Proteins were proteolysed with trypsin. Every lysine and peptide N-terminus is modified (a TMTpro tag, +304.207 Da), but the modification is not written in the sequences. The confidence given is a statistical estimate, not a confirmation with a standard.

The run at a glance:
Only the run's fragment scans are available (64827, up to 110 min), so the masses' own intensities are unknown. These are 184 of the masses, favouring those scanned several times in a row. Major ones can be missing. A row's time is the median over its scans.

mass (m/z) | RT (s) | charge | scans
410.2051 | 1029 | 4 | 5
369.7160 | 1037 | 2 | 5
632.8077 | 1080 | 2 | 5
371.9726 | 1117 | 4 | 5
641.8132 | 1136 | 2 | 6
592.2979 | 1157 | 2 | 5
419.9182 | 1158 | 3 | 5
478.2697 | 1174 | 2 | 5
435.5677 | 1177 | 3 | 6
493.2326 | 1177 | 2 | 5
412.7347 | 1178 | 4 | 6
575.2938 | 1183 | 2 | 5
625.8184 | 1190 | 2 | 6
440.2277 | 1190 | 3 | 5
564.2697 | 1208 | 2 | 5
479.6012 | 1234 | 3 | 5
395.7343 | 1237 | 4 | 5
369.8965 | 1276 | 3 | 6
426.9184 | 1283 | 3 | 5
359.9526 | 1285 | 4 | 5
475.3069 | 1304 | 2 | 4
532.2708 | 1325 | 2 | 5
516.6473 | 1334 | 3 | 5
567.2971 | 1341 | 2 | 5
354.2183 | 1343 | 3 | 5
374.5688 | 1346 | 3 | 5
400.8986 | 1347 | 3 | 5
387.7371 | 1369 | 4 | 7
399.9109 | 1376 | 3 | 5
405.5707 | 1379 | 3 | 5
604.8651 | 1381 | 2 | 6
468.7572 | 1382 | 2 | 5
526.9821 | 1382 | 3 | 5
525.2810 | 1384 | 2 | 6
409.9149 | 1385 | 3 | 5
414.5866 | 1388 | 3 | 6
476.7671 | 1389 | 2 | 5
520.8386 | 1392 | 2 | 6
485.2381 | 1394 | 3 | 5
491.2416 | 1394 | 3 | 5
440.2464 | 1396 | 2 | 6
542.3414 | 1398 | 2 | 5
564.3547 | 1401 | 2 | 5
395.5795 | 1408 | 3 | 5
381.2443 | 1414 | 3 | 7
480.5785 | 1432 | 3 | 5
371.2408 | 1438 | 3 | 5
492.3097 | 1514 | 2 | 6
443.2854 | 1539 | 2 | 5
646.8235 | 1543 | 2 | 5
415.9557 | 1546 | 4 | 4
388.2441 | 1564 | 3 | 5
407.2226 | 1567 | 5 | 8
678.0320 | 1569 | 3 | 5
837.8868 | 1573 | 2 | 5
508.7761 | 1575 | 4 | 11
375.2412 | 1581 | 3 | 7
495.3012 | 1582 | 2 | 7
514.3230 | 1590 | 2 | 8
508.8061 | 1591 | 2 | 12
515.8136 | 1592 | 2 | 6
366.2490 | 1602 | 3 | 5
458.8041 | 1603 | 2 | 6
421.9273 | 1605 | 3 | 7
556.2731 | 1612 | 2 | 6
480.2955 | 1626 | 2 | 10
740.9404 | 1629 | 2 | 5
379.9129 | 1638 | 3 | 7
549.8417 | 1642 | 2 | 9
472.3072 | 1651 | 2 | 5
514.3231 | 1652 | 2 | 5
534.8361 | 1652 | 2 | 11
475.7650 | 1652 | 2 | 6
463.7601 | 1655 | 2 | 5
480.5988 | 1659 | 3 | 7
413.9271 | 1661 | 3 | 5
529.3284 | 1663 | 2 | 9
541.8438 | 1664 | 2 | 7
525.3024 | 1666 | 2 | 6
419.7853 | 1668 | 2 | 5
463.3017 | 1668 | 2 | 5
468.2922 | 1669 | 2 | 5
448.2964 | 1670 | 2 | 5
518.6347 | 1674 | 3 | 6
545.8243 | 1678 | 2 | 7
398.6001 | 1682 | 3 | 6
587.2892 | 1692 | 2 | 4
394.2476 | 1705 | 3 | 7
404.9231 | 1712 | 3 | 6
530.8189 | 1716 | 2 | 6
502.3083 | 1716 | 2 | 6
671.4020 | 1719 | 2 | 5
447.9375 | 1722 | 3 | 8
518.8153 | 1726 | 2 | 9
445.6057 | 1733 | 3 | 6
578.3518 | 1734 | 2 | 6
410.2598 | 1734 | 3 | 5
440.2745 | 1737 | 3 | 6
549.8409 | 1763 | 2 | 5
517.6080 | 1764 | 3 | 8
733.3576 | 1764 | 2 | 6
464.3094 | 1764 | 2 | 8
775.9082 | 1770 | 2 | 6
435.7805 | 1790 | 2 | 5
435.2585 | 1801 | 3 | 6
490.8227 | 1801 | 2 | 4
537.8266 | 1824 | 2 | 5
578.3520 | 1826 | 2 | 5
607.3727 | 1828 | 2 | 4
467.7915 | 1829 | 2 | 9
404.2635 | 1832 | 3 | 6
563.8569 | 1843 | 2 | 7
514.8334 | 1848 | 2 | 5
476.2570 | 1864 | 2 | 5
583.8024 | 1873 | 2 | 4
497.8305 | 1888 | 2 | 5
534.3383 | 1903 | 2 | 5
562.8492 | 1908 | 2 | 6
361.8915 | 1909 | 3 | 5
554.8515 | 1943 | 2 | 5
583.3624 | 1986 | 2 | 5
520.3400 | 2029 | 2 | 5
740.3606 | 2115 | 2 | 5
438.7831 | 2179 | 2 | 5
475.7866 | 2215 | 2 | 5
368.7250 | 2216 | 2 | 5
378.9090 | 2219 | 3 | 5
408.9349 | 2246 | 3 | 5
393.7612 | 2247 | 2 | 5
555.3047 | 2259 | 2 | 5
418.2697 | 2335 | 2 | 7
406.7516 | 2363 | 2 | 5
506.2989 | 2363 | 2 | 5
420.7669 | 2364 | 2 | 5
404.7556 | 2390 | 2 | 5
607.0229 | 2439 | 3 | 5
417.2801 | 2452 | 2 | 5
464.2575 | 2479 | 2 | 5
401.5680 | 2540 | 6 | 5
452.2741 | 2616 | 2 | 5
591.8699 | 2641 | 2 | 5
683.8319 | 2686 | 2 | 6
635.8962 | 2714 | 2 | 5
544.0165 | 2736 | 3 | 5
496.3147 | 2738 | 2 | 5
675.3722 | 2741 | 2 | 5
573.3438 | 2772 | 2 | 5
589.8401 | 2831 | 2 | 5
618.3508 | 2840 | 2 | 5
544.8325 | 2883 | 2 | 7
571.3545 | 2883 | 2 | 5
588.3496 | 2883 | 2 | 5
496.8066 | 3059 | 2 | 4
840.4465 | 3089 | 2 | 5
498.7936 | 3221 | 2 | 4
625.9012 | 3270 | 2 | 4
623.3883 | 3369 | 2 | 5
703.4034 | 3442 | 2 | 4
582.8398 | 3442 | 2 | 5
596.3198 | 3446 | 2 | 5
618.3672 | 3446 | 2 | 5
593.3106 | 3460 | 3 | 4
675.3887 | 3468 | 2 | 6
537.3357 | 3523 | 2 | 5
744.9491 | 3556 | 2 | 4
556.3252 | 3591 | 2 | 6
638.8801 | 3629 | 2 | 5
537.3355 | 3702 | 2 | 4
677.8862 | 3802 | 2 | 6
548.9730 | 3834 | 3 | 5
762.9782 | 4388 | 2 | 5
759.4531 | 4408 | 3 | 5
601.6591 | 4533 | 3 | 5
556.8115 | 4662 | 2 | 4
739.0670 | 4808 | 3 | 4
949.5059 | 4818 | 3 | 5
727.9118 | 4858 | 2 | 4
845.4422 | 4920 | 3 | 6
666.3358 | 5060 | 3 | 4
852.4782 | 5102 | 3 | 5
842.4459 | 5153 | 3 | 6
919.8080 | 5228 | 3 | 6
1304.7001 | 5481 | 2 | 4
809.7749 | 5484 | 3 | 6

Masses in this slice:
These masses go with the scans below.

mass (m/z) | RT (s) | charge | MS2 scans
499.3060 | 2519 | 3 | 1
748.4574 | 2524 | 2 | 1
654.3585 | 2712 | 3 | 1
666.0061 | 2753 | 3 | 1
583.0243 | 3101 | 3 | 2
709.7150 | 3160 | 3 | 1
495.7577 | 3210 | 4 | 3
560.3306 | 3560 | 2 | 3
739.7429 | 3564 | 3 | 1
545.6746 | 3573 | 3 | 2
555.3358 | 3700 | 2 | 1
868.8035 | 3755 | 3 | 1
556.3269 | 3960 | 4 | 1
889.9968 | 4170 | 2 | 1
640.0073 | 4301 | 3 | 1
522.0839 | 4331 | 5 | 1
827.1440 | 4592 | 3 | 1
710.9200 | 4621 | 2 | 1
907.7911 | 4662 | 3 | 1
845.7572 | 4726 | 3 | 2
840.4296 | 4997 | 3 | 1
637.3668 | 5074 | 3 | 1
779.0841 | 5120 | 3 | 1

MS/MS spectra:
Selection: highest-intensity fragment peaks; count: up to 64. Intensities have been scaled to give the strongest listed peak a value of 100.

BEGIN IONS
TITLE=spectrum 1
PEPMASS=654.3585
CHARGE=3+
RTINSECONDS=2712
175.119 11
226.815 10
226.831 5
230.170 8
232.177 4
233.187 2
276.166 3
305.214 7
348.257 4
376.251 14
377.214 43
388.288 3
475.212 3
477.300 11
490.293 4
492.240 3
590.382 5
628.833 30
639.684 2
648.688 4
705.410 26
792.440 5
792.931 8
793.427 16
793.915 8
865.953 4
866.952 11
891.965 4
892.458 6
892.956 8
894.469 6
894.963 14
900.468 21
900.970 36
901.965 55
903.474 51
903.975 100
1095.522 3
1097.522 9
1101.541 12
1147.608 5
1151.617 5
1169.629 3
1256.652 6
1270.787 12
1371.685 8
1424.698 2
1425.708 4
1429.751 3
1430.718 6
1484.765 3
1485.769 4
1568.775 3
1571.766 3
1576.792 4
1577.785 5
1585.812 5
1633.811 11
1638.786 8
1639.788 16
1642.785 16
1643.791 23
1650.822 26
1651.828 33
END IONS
Peak identities: [(175.119, "y1"), (276.166, "y2"), (377.214, "y3"), (492.240, "y4"), (1169.629, "y7"), (1256.652, "y8"), (628.833, "y8++"), (1371.685, "y9"), (1484.765, "y10"), (1585.812, "y11"), (376.251, "b1"), (477.300, "b2"), (590.382, "b3"), (705.410, "b4"), (792.440, "b5"), (792.931, "b9++"), (475.212, "y4-NH3"), (1151.617, "y7-H2O"), (348.257, "a1"), (648.688, "precursor-NH3+++"), (305.214, "intact tag"), (1485.769, "y10 M+1")]
Putative peptide: ATIDSMNKDTTR
Assignment confidence: 0.99

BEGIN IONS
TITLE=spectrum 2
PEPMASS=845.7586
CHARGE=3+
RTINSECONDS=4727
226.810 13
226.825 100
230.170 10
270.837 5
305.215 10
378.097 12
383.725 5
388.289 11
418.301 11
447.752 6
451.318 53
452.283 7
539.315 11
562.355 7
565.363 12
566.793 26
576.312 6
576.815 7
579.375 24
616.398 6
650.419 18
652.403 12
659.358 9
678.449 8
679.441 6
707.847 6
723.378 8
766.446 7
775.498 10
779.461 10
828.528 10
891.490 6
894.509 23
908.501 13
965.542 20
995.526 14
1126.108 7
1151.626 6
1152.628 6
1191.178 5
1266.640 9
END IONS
Peak identities: [(451.318, "y1"), (579.375, "y2"), (650.419, "y3"), (779.461, "y4"), (908.501, "y5"), (452.283, "b1"), (539.315, "b2"), (652.403, "b3"), (766.446, "b4"), (894.509, "b5"), (965.542, "b6"), (1151.626, "b7"), (1266.640, "b8"), (562.355, "y2-NH3"), (891.490, "y5-NH3"), (378.097, "internal-DM[+15.9949]D"), (305.215, "intact tag"), (1152.628, "b7 M+1")]
Putative peptide: FSINQAWDM[+15.9949]DVEEAQK
Assignment confidence: 0.99

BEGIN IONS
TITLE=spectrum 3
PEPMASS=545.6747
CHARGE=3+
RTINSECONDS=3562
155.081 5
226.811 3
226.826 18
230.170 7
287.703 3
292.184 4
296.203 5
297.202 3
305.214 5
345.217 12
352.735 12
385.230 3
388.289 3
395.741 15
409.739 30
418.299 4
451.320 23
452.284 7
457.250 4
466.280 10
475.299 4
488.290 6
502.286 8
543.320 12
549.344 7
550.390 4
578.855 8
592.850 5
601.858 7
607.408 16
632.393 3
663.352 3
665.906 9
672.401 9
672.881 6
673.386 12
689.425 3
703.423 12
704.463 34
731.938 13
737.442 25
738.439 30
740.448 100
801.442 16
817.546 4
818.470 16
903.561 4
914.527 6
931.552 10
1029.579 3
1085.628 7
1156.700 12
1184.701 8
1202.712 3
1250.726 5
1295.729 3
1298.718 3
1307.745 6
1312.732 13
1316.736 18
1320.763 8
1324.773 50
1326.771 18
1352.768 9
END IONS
Peak identities: [(451.320, "y1"), (550.390, "y2"), (607.408, "y3"), (704.463, "y4"), (352.735, "y4++"), (817.546, "y5"), (418.299, "b1"), (287.703, "b2++"), (689.425, "b3"), (345.217, "b3++"), (818.470, "b4"), (409.739, "b4++"), (931.552, "b5"), (466.280, "b5++"), (1085.628, "b7"), (543.320, "b7++"), (1184.701, "b8"), (592.850, "b8++"), (672.401, "b3-NH3"), (801.442, "b4-NH3"), (914.527, "b5-NH3"), (903.561, "a5"), (1156.700, "a8"), (305.214, "intact tag")]
Putative peptide: LRDELPGVK
Assignment confidence: 0.99

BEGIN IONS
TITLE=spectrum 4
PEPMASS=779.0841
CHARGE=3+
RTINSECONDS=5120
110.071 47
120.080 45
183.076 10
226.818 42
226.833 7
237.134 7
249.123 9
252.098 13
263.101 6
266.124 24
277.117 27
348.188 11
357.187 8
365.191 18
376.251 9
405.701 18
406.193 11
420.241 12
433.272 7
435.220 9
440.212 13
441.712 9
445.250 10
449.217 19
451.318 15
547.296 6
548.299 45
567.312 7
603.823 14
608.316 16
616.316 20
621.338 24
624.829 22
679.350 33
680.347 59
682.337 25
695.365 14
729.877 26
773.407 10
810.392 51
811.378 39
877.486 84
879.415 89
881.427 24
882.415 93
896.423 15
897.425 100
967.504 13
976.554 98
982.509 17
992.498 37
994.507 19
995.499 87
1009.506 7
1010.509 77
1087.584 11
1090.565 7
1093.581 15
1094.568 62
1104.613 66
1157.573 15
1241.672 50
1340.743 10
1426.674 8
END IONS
Peak identities: [(445.250, "y5"), (608.316, "y6"), (679.350, "y7"), (877.486, "y9"), (976.554, "y10"), (1104.613, "y11"), (1241.672, "y12"), (621.338, "y12++"), (1340.743, "y13"), (420.241, "b1"), (567.312, "b2"), (682.337, "b3"), (811.378, "b4"), (882.415, "b5"), (995.499, "b6"), (1094.568, "b7"), (616.316, "b8++"), (680.347, "b9++"), (729.877, "b10++"), (357.187, "y4-NH3"), (1087.584, "y11-NH3"), (967.504, "a6"), (773.407, "precursor-NH3+++"), (237.134, "internal-VH"), (263.101, "internal-FN[+0.9840]"), (266.124, "internal-HQ"), (365.191, "internal-VHQ"), (110.071, "imm H"), (120.080, "imm F")]
Putative peptide: DFN[+0.9840]EALVHQVVVAYAAGAR
Assignment confidence: 0.99

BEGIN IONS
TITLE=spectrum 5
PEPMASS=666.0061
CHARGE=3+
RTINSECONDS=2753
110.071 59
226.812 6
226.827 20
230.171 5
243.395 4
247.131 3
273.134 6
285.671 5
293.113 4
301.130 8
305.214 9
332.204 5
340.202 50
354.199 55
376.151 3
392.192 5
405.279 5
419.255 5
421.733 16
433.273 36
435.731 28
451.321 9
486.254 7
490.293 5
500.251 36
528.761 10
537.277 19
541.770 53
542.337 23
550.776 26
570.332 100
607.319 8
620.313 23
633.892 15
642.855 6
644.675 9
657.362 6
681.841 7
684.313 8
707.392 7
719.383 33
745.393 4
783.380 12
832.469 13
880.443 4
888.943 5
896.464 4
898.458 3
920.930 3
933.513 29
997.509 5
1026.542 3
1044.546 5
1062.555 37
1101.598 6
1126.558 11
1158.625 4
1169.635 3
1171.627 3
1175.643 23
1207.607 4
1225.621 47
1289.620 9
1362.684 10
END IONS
Peak identities: [(537.277, "y5"), (684.313, "y6"), (783.380, "y7"), (392.192, "y7++"), (896.464, "y8"), (997.509, "y9"), (1126.558, "y10"), (1289.620, "y11"), (433.273, "b1"), (570.332, "b2"), (285.671, "b2++"), (707.392, "b3"), (354.199, "b3++"), (435.731, "b4++"), (500.251, "b5++"), (550.776, "b6++"), (607.319, "b7++"), (620.313, "y6-CH4SO"), (719.383, "y7-CH4SO"), (832.469, "y8-CH4SO"), (933.513, "y9-CH4SO"), (1062.555, "y10-CH4SO"), (1225.621, "y11-CH4SO"), (1362.684, "y12-CH4SO"), (541.770, "b6-H2O++"), (405.279, "a1"), (542.337, "a2"), (644.675, "precursor-CH4SO+++"), (273.134, "internal-HY-CO"), (293.113, "internal-YE"), (301.130, "internal-HY"), (110.071, "imm H"), (305.214, "intact tag")]
Putative peptide: QHHYETIVM[+15.9949]GASFR
Assignment confidence: 0.99

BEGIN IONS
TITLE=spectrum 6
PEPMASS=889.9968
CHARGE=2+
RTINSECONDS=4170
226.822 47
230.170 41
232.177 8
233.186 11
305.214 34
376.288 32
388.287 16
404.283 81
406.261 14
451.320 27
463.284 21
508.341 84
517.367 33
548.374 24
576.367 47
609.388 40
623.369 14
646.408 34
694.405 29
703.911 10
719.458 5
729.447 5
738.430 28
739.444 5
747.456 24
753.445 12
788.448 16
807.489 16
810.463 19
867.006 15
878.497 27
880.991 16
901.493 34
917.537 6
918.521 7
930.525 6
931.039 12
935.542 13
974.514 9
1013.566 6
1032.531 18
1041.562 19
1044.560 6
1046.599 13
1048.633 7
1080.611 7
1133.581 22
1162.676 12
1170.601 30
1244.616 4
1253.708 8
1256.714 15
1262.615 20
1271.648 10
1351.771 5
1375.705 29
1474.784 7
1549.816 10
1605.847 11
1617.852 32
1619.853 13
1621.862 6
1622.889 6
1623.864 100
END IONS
Peak identities: [(451.320, "y1"), (508.341, "y2"), (609.388, "y3"), (738.430, "y4"), (901.493, "y5"), (1032.531, "y6"), (1133.581, "y7"), (1262.615, "y8"), (1375.705, "y9"), (404.283, "b1"), (517.367, "b2"), (646.408, "b3"), (747.456, "b4"), (878.497, "b5"), (1041.562, "b6"), (1170.601, "b7"), (1271.648, "b8"), (1244.616, "y8-H2O"), (729.447, "b4-H2O"), (376.288, "a1"), (719.458, "a4"), (1013.566, "a6"), (880.991, "precursor-H2O++"), (305.214, "intact tag")]
Putative peptide: VIETMYETGK
Assignment confidence: 0.99
Probable second peptide in the scan: TGIPDADKVNIQIADGK (3+, m/z 889.85): b2 463.284, b3 576.367, y3 623.369, y4 694.405, b5 788.448, y5 807.489, y6 935.542, b7 974.514, y7 1048.633, y8 1162.676

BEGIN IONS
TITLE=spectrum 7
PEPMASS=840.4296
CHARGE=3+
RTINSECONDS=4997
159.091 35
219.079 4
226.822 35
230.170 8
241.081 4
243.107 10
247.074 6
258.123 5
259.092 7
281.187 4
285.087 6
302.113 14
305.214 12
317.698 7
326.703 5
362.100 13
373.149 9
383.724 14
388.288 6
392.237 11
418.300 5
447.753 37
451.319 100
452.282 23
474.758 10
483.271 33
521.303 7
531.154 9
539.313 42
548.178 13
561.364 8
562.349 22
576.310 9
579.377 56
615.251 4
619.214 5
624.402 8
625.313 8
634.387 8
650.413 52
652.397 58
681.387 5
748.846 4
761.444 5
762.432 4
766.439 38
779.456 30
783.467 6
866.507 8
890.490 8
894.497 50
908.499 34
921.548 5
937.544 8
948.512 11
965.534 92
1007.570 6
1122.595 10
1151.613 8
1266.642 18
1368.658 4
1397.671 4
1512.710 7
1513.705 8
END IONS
Compared with scan 2, this peptide measures about 15.99 Da lighter. The peaks in common include scan 2's b6, b7, b8, y1, y2, y3, y4 and y5.
Peak identities: [(451.319, "y1"), (579.377, "y2"), (650.413, "y3"), (779.456, "y4"), (908.499, "y5"), (1007.570, "y6"), (1122.595, "y7"), (1368.658, "y9"), (452.282, "b1"), (539.313, "b2"), (652.397, "b3"), (766.439, "b4"), (894.497, "b5"), (965.534, "b6"), (1151.613, "b7"), (1266.642, "b8"), (1397.671, "b9"), (1512.710, "b10"), (561.364, "y2-H2O"), (562.349, "y2-NH3"), (761.444, "y4-H2O"), (762.432, "y4-NH3"), (890.490, "y5-H2O"), (521.303, "b2-H2O"), (634.387, "b3-H2O"), (948.512, "b6-NH3"), (624.402, "a3"), (866.507, "a5"), (937.544, "a6"), (219.079, "internal-DM-CO"), (241.081, "internal-EE-H2O"), (243.107, "internal-NQ"), (247.074, "internal-DM"), (258.123, "internal-AW"), (259.092, "internal-EE"), (302.113, "internal-WD"), (362.100, "internal-DMD"), (373.149, "internal-AWD"), (548.178, "internal-WDMD"), (159.091, "imm W"), (305.214, "intact tag"), (1513.705, "b10 M+1")]
Putative peptide: FSINQAWDMDVEEAQK
Assignment confidence: 0.99

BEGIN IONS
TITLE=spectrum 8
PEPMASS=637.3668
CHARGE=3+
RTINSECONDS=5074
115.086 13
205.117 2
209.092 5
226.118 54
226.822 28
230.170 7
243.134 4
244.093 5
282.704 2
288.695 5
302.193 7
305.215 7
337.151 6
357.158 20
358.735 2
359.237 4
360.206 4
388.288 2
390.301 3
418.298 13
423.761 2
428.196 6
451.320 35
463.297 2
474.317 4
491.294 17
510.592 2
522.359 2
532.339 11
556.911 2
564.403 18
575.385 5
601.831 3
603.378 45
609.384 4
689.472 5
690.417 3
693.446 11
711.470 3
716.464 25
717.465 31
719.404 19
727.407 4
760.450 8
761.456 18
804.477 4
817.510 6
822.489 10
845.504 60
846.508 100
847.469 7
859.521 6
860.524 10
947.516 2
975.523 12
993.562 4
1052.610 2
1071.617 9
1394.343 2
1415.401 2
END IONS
Peak identities: [(451.320, "y1"), (564.403, "y2"), (282.704, "y2++"), (693.446, "y3"), (822.489, "y4"), (491.294, "b1"), (719.404, "b3"), (847.469, "b4"), (975.523, "b5"), (804.477, "y4-H2O"), (463.297, "a1"), (305.215, "intact tag")]
Putative peptide: WLDQQIEELK
Assignment confidence: 0.99

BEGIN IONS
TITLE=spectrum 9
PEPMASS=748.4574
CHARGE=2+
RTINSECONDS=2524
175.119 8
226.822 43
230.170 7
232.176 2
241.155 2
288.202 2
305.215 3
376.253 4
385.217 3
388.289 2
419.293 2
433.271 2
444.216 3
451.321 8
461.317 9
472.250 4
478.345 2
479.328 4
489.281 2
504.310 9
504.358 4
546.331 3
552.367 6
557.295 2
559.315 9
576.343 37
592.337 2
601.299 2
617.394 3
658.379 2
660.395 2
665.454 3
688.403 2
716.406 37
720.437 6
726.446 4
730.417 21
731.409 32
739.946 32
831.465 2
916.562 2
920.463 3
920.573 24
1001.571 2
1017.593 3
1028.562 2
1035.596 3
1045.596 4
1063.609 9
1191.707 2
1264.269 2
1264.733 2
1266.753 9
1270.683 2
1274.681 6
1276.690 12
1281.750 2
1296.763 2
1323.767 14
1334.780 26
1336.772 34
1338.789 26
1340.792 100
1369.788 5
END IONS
Peak identities: [(451.321, "y1"), (552.367, "y2"), (665.454, "y3"), (920.573, "y6"), (1035.596, "y7"), (461.317, "b1"), (576.343, "b2"), (831.465, "b5"), (1045.596, "b7"), (1017.593, "y7-H2O"), (559.315, "b2-NH3"), (1028.562, "b7-NH3"), (739.946, "precursor-NH3++"), (305.215, "intact tag")]
Putative peptide: RDPASLTK
Assignment confidence: 0.98

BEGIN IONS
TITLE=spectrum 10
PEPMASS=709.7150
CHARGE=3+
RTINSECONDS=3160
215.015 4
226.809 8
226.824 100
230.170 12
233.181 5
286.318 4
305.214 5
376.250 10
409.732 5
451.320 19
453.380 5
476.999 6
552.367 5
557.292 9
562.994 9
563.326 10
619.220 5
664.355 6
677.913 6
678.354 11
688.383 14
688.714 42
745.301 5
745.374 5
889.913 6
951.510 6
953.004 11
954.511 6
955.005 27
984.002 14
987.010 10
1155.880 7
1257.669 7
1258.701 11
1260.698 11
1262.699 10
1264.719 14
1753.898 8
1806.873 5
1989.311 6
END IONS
Peak identities: -
Putative peptide: unknown

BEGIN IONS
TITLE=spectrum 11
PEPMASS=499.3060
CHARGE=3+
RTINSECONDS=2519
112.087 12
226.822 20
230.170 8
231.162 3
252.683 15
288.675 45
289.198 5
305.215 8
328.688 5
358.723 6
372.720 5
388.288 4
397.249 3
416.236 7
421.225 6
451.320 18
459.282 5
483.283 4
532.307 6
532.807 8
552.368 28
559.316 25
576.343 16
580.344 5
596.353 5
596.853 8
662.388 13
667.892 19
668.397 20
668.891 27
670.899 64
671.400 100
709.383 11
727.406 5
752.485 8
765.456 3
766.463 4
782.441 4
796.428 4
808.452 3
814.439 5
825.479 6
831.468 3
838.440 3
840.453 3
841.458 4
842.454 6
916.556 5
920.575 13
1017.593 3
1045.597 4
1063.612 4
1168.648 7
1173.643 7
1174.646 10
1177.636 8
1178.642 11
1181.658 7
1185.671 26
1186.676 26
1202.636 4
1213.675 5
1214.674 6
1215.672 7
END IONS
The same neutral mass as scan 9, in a different charge state and at about the same time. Shared peaks include scan 9's b2, b5, b7, y1, y2 and y6.
Peak identities: [(451.320, "y1"), (552.368, "y2"), (752.485, "y4"), (920.575, "y6"), (231.162, "b1++"), (576.343, "b2"), (288.675, "b2++"), (372.720, "b4++"), (831.468, "b5"), (416.236, "b5++"), (1045.597, "b7"), (1017.593, "y7-H2O"), (559.316, "b2-NH3"), (328.688, "b3-NH3++"), (727.406, "b4-NH3"), (814.439, "b5-NH3"), (112.087, "imm R-NH3"), (305.215, "intact tag")]
Putative peptide: RDPASLTK
Assignment confidence: 0.99

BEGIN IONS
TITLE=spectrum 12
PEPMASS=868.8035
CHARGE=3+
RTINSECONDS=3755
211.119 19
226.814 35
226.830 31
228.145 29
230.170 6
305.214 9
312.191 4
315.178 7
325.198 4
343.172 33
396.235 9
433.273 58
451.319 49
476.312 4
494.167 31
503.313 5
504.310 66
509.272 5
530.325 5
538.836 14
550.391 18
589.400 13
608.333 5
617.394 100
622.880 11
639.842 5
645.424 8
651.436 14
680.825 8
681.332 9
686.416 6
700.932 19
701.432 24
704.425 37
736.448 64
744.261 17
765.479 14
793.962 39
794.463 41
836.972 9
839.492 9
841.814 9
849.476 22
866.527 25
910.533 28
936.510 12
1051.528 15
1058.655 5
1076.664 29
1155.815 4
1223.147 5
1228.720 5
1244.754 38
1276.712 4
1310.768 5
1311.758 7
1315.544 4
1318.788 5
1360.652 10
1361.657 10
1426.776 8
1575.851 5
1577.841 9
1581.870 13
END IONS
Peak identities: -
Putative peptide: none found

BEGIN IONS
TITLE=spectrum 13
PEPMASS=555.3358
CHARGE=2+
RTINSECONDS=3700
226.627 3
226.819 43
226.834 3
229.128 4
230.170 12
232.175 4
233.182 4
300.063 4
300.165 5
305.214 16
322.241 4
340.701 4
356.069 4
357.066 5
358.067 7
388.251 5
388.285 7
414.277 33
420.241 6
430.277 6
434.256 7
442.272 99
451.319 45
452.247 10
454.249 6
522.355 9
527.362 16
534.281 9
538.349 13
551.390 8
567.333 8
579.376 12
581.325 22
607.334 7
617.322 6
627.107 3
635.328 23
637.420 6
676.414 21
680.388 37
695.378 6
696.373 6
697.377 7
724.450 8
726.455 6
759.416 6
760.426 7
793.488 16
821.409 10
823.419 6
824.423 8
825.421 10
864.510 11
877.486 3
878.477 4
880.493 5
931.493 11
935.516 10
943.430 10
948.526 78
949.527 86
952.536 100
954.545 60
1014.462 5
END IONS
Peak identities: [(430.277, "y4"), (676.414, "y6"), (434.256, "b1"), (581.325, "b2"), (680.388, "b3"), (864.510, "b5"), (229.128, "y2-NH3"), (300.165, "y3-NH3"), (305.214, "intact tag")]
Putative peptide: EFVLAAR
Assignment confidence: 0.90

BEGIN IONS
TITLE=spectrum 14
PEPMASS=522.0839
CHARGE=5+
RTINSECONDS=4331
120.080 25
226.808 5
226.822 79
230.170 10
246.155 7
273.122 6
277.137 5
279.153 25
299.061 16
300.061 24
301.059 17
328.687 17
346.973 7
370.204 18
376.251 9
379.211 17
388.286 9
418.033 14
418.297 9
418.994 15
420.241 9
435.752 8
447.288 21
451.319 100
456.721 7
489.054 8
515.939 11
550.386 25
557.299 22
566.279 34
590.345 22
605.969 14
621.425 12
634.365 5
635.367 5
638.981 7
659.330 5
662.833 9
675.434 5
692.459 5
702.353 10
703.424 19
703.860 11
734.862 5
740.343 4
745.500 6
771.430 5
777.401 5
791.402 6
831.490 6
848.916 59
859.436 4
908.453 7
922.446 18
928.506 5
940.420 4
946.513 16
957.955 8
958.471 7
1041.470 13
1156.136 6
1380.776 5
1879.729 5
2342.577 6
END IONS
Peak identities: [(451.319, "y1"), (550.386, "y2"), (621.425, "y3"), (692.459, "y4"), (420.241, "b1"), (557.299, "b2"), (279.153, "b2++"), (328.687, "b3++"), (379.211, "b4++"), (435.752, "b5++"), (662.833, "b9++"), (734.862, "b11++"), (791.402, "b12++"), (848.916, "b13++"), (566.279, "b13+++"), (922.446, "b14++"), (638.981, "b15+++"), (675.434, "y4-NH3"), (370.204, "b4-H2O++"), (120.080, "imm F")]
Putative peptide: DHVTLGEMHSGLDFAAAVK
Assignment confidence: 0.95

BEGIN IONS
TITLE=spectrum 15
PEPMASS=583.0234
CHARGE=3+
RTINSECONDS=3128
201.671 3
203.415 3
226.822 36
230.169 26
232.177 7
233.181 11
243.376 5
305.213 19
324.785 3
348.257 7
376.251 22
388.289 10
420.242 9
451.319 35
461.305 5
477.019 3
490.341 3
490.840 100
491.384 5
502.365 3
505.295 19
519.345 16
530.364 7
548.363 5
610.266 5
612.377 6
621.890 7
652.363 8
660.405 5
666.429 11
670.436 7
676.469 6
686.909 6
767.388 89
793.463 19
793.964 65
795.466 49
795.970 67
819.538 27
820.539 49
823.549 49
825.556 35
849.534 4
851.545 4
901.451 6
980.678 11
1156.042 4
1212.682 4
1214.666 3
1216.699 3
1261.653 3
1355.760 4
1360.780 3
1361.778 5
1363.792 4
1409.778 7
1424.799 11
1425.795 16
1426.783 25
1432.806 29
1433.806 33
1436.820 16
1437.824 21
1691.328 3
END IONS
Peak identities: [(451.319, "y1"), (980.678, "y3"), (490.840, "y3++"), (621.890, "y5++"), (376.251, "b1"), (505.295, "b2"), (652.363, "b3"), (767.388, "b4"), (348.257, "a1"), (305.213, "intact tag")]
Putative peptide: AEFDPKK
Assignment confidence: 0.95

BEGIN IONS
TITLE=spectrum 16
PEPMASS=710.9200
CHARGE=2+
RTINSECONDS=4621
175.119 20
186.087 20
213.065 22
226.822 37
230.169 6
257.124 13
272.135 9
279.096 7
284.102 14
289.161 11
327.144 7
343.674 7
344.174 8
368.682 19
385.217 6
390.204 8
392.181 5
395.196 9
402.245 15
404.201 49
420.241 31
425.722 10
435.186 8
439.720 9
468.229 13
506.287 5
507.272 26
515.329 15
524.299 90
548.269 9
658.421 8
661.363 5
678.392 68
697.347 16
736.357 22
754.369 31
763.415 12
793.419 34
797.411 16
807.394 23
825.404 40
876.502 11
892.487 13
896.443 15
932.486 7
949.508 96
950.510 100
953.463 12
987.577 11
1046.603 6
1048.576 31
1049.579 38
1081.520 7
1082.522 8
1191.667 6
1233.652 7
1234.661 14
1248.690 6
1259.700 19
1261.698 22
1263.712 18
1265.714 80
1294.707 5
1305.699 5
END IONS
Peak identities: [(175.119, "y1"), (658.421, "y6"), (987.577, "y9"), (763.415, "b4"), (876.502, "b5"), (1046.603, "b7")]
Putative peptide: ELSELIGVTR
Assignment confidence: 0.90

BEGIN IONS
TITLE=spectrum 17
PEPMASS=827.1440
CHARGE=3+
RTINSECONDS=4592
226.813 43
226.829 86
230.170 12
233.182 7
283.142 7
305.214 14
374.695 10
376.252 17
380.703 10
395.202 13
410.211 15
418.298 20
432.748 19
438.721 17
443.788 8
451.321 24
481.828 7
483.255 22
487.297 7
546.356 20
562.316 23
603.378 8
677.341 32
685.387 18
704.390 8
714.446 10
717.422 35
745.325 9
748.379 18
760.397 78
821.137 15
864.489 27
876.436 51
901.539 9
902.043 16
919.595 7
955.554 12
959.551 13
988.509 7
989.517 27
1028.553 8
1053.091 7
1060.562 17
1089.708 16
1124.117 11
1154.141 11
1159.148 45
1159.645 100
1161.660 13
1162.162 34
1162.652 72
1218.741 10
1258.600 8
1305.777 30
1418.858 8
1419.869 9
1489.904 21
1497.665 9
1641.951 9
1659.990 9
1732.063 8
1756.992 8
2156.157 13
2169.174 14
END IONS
Peak identities: [(487.297, "y4"), (919.595, "y5"), (1089.708, "y7"), (1218.741, "y8"), (1305.777, "y9"), (1418.858, "y10"), (1489.904, "y11"), (1659.990, "y13"), (901.539, "y15++"), (376.252, "b1"), (562.316, "b3"), (677.341, "b4"), (748.379, "b5"), (876.436, "b7"), (989.517, "b8"), (1060.562, "b9"), (821.137, "precursor-NH3+++"), (305.214, "intact tag"), (902.043, "y15++ M+1"), (1419.869, "y10 M+1")]
Putative peptide: AADDAAGLAISEGLKAQIR via the M+1 peak
Assignment confidence: 0.99

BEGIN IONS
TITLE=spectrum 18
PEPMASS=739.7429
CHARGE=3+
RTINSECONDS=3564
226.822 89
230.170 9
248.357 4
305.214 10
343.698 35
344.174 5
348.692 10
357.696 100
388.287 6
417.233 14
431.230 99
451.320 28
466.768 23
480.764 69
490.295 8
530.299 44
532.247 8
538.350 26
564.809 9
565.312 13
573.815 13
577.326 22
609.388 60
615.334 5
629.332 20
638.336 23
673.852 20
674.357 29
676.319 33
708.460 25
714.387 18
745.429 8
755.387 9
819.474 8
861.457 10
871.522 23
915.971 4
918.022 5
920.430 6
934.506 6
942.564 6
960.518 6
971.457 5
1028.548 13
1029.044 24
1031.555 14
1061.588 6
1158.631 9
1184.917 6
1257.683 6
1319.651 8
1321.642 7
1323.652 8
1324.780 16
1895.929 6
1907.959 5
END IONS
Peak identities: [(451.320, "y1"), (538.350, "y2"), (609.388, "y3"), (708.460, "y4"), (871.522, "y5"), (942.564, "y6"), (1158.631, "y8"), (490.295, "b2"), (577.326, "b3"), (714.387, "b4"), (357.696, "b4++"), (861.457, "b5"), (431.230, "b5++"), (960.518, "b6"), (480.764, "b6++"), (530.299, "b7++"), (573.815, "b8++"), (638.336, "b9++"), (673.852, "b10++"), (755.387, "b11++"), (348.692, "b4-H2O++"), (564.809, "b8-H2O++"), (629.332, "b9-H2O++"), (305.214, "intact tag"), (674.357, "b10++ M+1")]
Putative peptide: GQSHFVVSEAYVASK
Assignment confidence: 0.99

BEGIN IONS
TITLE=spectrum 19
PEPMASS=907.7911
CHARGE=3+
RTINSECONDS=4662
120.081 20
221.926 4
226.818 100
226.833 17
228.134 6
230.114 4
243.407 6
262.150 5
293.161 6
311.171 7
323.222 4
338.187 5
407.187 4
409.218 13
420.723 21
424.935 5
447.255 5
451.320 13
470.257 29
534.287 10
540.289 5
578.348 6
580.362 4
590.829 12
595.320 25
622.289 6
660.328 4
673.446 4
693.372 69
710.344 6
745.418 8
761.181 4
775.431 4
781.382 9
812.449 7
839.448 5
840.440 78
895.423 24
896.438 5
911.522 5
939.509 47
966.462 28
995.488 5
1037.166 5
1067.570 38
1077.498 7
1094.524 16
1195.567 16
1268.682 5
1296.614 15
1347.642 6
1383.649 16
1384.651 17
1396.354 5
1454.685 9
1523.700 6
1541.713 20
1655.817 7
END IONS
Peak identities: [(262.150, "y2"), (409.218, "y3"), (595.320, "y5"), (710.344, "y6"), (781.382, "y7"), (895.423, "y8"), (966.462, "y9"), (1094.524, "y10"), (1195.567, "y11"), (1296.614, "y12"), (1383.649, "y13"), (1454.685, "y14"), (1541.713, "y15"), (578.348, "b3"), (693.372, "b4"), (840.440, "b5"), (939.509, "b6"), (1067.570, "b7"), (1077.498, "y10-NH3"), (1523.700, "y15-H2O"), (812.449, "a5"), (228.134, "internal-VQ"), (230.114, "internal-TQ"), (120.081, "imm F"), (1384.651, "y13 M+1")]
Putative peptide: TATDFVQISASTTQANADSVFSR
Assignment confidence: 0.99

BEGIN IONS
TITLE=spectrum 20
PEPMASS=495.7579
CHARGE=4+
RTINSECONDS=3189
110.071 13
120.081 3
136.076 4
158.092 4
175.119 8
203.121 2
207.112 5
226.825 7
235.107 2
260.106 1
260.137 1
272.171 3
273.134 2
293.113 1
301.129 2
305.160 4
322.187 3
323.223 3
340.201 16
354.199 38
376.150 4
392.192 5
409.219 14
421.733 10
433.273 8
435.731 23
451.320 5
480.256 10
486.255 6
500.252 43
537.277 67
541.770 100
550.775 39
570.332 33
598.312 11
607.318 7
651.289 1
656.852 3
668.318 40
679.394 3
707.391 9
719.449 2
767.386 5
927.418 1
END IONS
Compared with scan 5, this peptide measures about 15.99 Da lighter. Recurring here: that scan's b2, b3, b3++, b4++, b5++, b6++, b7++ and y5. Moved by the same mass: that scan's y6 to 668.318, y7 to 767.386.
Peak identities: [(175.119, "y1"), (322.187, "y2"), (409.219, "y3"), (480.256, "y4"), (537.277, "y5"), (668.318, "y6"), (767.386, "y7"), (433.273, "b1"), (570.332, "b2"), (707.391, "b3"), (354.199, "b3++"), (435.731, "b4++"), (500.252, "b5++"), (550.775, "b6++"), (607.318, "b7++"), (656.852, "b8++"), (158.092, "y1-NH3"), (305.160, "y2-NH3"), (392.192, "y3-NH3"), (260.137, "y5-H2O++"), (651.289, "y6-NH3"), (541.770, "b6-H2O++"), (598.312, "b7-H2O++"), (679.394, "a3"), (207.112, "internal-SF-CO"), (235.107, "internal-SF"), (260.106, "internal-MGA"), (273.134, "internal-HY-CO"), (293.113, "internal-YE"), (301.129, "internal-HY"), (110.071, "imm H"), (120.081, "imm F"), (136.076, "imm Y")]
Putative peptide: QHHYETIVMGASFR
Assignment confidence: 0.99

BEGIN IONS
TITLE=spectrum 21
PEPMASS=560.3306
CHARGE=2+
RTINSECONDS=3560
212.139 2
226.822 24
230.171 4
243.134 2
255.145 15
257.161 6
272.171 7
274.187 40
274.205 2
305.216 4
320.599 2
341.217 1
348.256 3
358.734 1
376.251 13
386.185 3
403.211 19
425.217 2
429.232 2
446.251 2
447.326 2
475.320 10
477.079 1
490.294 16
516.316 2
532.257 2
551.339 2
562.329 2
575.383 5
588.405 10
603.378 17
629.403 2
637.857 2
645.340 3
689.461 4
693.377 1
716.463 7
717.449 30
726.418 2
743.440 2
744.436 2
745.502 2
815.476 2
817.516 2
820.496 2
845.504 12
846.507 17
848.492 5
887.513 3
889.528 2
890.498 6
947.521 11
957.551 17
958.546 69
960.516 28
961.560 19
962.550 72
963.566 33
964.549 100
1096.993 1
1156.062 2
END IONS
Peak identities: [(272.171, "y2"), (403.211, "y3"), (532.257, "y4"), (645.340, "y5"), (376.251, "b1"), (475.320, "b2"), (588.405, "b3"), (717.449, "b4"), (848.492, "b5"), (255.145, "y2-NH3"), (386.185, "y3-NH3"), (348.256, "a1"), (447.326, "a2"), (820.496, "a5"), (305.216, "intact tag")]
Putative peptide: AVLEMPR
Assignment confidence: 0.99
Probable second peptide in the scan: ANILEVR (2+, m/z 559.85): y2 274.187, b2 490.294, y4 516.316, b3 603.378, y5 629.403, b4 716.463, y6 743.440, b5 845.504

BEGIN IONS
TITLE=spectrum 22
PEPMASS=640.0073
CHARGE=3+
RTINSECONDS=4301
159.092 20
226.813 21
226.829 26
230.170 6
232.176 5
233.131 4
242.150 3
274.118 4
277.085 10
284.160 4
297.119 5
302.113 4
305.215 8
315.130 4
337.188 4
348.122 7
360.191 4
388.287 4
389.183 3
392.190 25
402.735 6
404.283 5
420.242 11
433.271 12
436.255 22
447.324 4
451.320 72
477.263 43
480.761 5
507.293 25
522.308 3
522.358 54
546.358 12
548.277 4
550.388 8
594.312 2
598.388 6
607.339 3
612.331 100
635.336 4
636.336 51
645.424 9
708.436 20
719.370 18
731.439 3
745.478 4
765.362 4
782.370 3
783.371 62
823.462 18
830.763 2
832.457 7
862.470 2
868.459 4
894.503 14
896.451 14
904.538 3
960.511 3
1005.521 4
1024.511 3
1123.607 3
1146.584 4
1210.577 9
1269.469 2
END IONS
Peak identities: [(451.320, "y1"), (522.358, "y2"), (708.436, "y3"), (823.462, "y4"), (894.503, "y5"), (436.255, "b1"), (507.293, "b2"), (636.336, "b3"), (783.371, "b4"), (896.451, "b5"), (1024.511, "b6"), (1210.577, "b8"), (719.370, "b4-CH4SO"), (765.362, "b4-H2O"), (832.457, "b5-CH4SO"), (960.511, "b6-CH4SO"), (1146.584, "b8-CH4SO"), (868.459, "a5"), (242.150, "internal-IQ"), (274.118, "internal-DW-CO"), (277.085, "internal-EM[+15.9949]"), (302.113, "internal-DW"), (315.130, "internal-QAD"), (348.122, "internal-AEM[+15.9949]"), (389.183, "internal-M[+15.9949]IQ"), (159.092, "imm W"), (305.215, "intact tag")]
Putative peptide: MAEM[+15.9949]IQADWAK
Assignment confidence: 0.99

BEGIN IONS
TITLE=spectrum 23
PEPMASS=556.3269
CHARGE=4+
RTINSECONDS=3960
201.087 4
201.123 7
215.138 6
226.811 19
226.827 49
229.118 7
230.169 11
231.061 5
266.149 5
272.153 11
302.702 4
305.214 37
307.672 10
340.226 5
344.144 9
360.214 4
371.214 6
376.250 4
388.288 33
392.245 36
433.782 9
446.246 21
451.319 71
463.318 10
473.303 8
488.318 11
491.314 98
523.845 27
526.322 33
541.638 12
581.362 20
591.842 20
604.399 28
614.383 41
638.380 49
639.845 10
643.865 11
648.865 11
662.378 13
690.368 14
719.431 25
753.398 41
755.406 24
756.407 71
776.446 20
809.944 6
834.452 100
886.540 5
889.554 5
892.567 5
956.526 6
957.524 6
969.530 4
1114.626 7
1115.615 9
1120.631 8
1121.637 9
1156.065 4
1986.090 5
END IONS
Peak identities: [(451.319, "y1"), (614.383, "y2"), (523.845, "y3++"), (581.362, "y4++"), (638.380, "y5++"), (809.944, "y8++"), (392.245, "b1"), (491.314, "b2"), (604.399, "b3"), (719.431, "b4"), (834.452, "b5"), (473.303, "b2-H2O"), (463.318, "a2"), (201.123, "internal-ID-CO"), (229.118, "internal-ID"), (231.061, "internal-DD"), (344.144, "internal-IDD"), (662.378, "internal-NDK"), (305.214, "intact tag")]
Putative peptide: SVIDDINDKYK
Assignment confidence: 0.99

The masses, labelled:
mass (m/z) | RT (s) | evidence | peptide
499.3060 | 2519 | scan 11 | RDPASLTK
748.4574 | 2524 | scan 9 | RDPASLTK
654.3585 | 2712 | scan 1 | ATIDSMNKDTTR
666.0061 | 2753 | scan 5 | QHHYETIVM[+15.9949]GASFR
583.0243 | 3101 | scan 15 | AEFDPKK
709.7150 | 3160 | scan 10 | unknown
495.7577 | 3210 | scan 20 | QHHYETIVMGASFR
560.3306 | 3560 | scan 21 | AVLEMPR
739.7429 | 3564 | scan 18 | GQSHFVVSEAYVASK
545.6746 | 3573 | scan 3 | LRDELPGVK
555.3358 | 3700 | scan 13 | EFVLAAR
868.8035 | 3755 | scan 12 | unknown
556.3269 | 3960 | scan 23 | SVIDDINDKYK
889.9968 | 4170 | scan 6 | VIETMYETGK
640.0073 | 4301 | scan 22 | MAEM[+15.9949]IQADWAK
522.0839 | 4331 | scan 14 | DHVTLGEMHSGLDFAAAVK
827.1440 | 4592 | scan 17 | AADDAAGLAISEGLKAQIR via the M+1 peak
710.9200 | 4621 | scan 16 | ELSELIGVTR
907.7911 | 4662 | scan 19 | TATDFVQISASTTQANADSVFSR
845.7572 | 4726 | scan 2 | FSINQAWDM[+15.9949]DVEEAQK
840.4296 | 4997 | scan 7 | FSINQAWDMDVEEAQK
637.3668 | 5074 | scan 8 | WLDQQIEELK
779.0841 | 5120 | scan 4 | DFN[+0.9840]EALVHQVVVAYAAGAR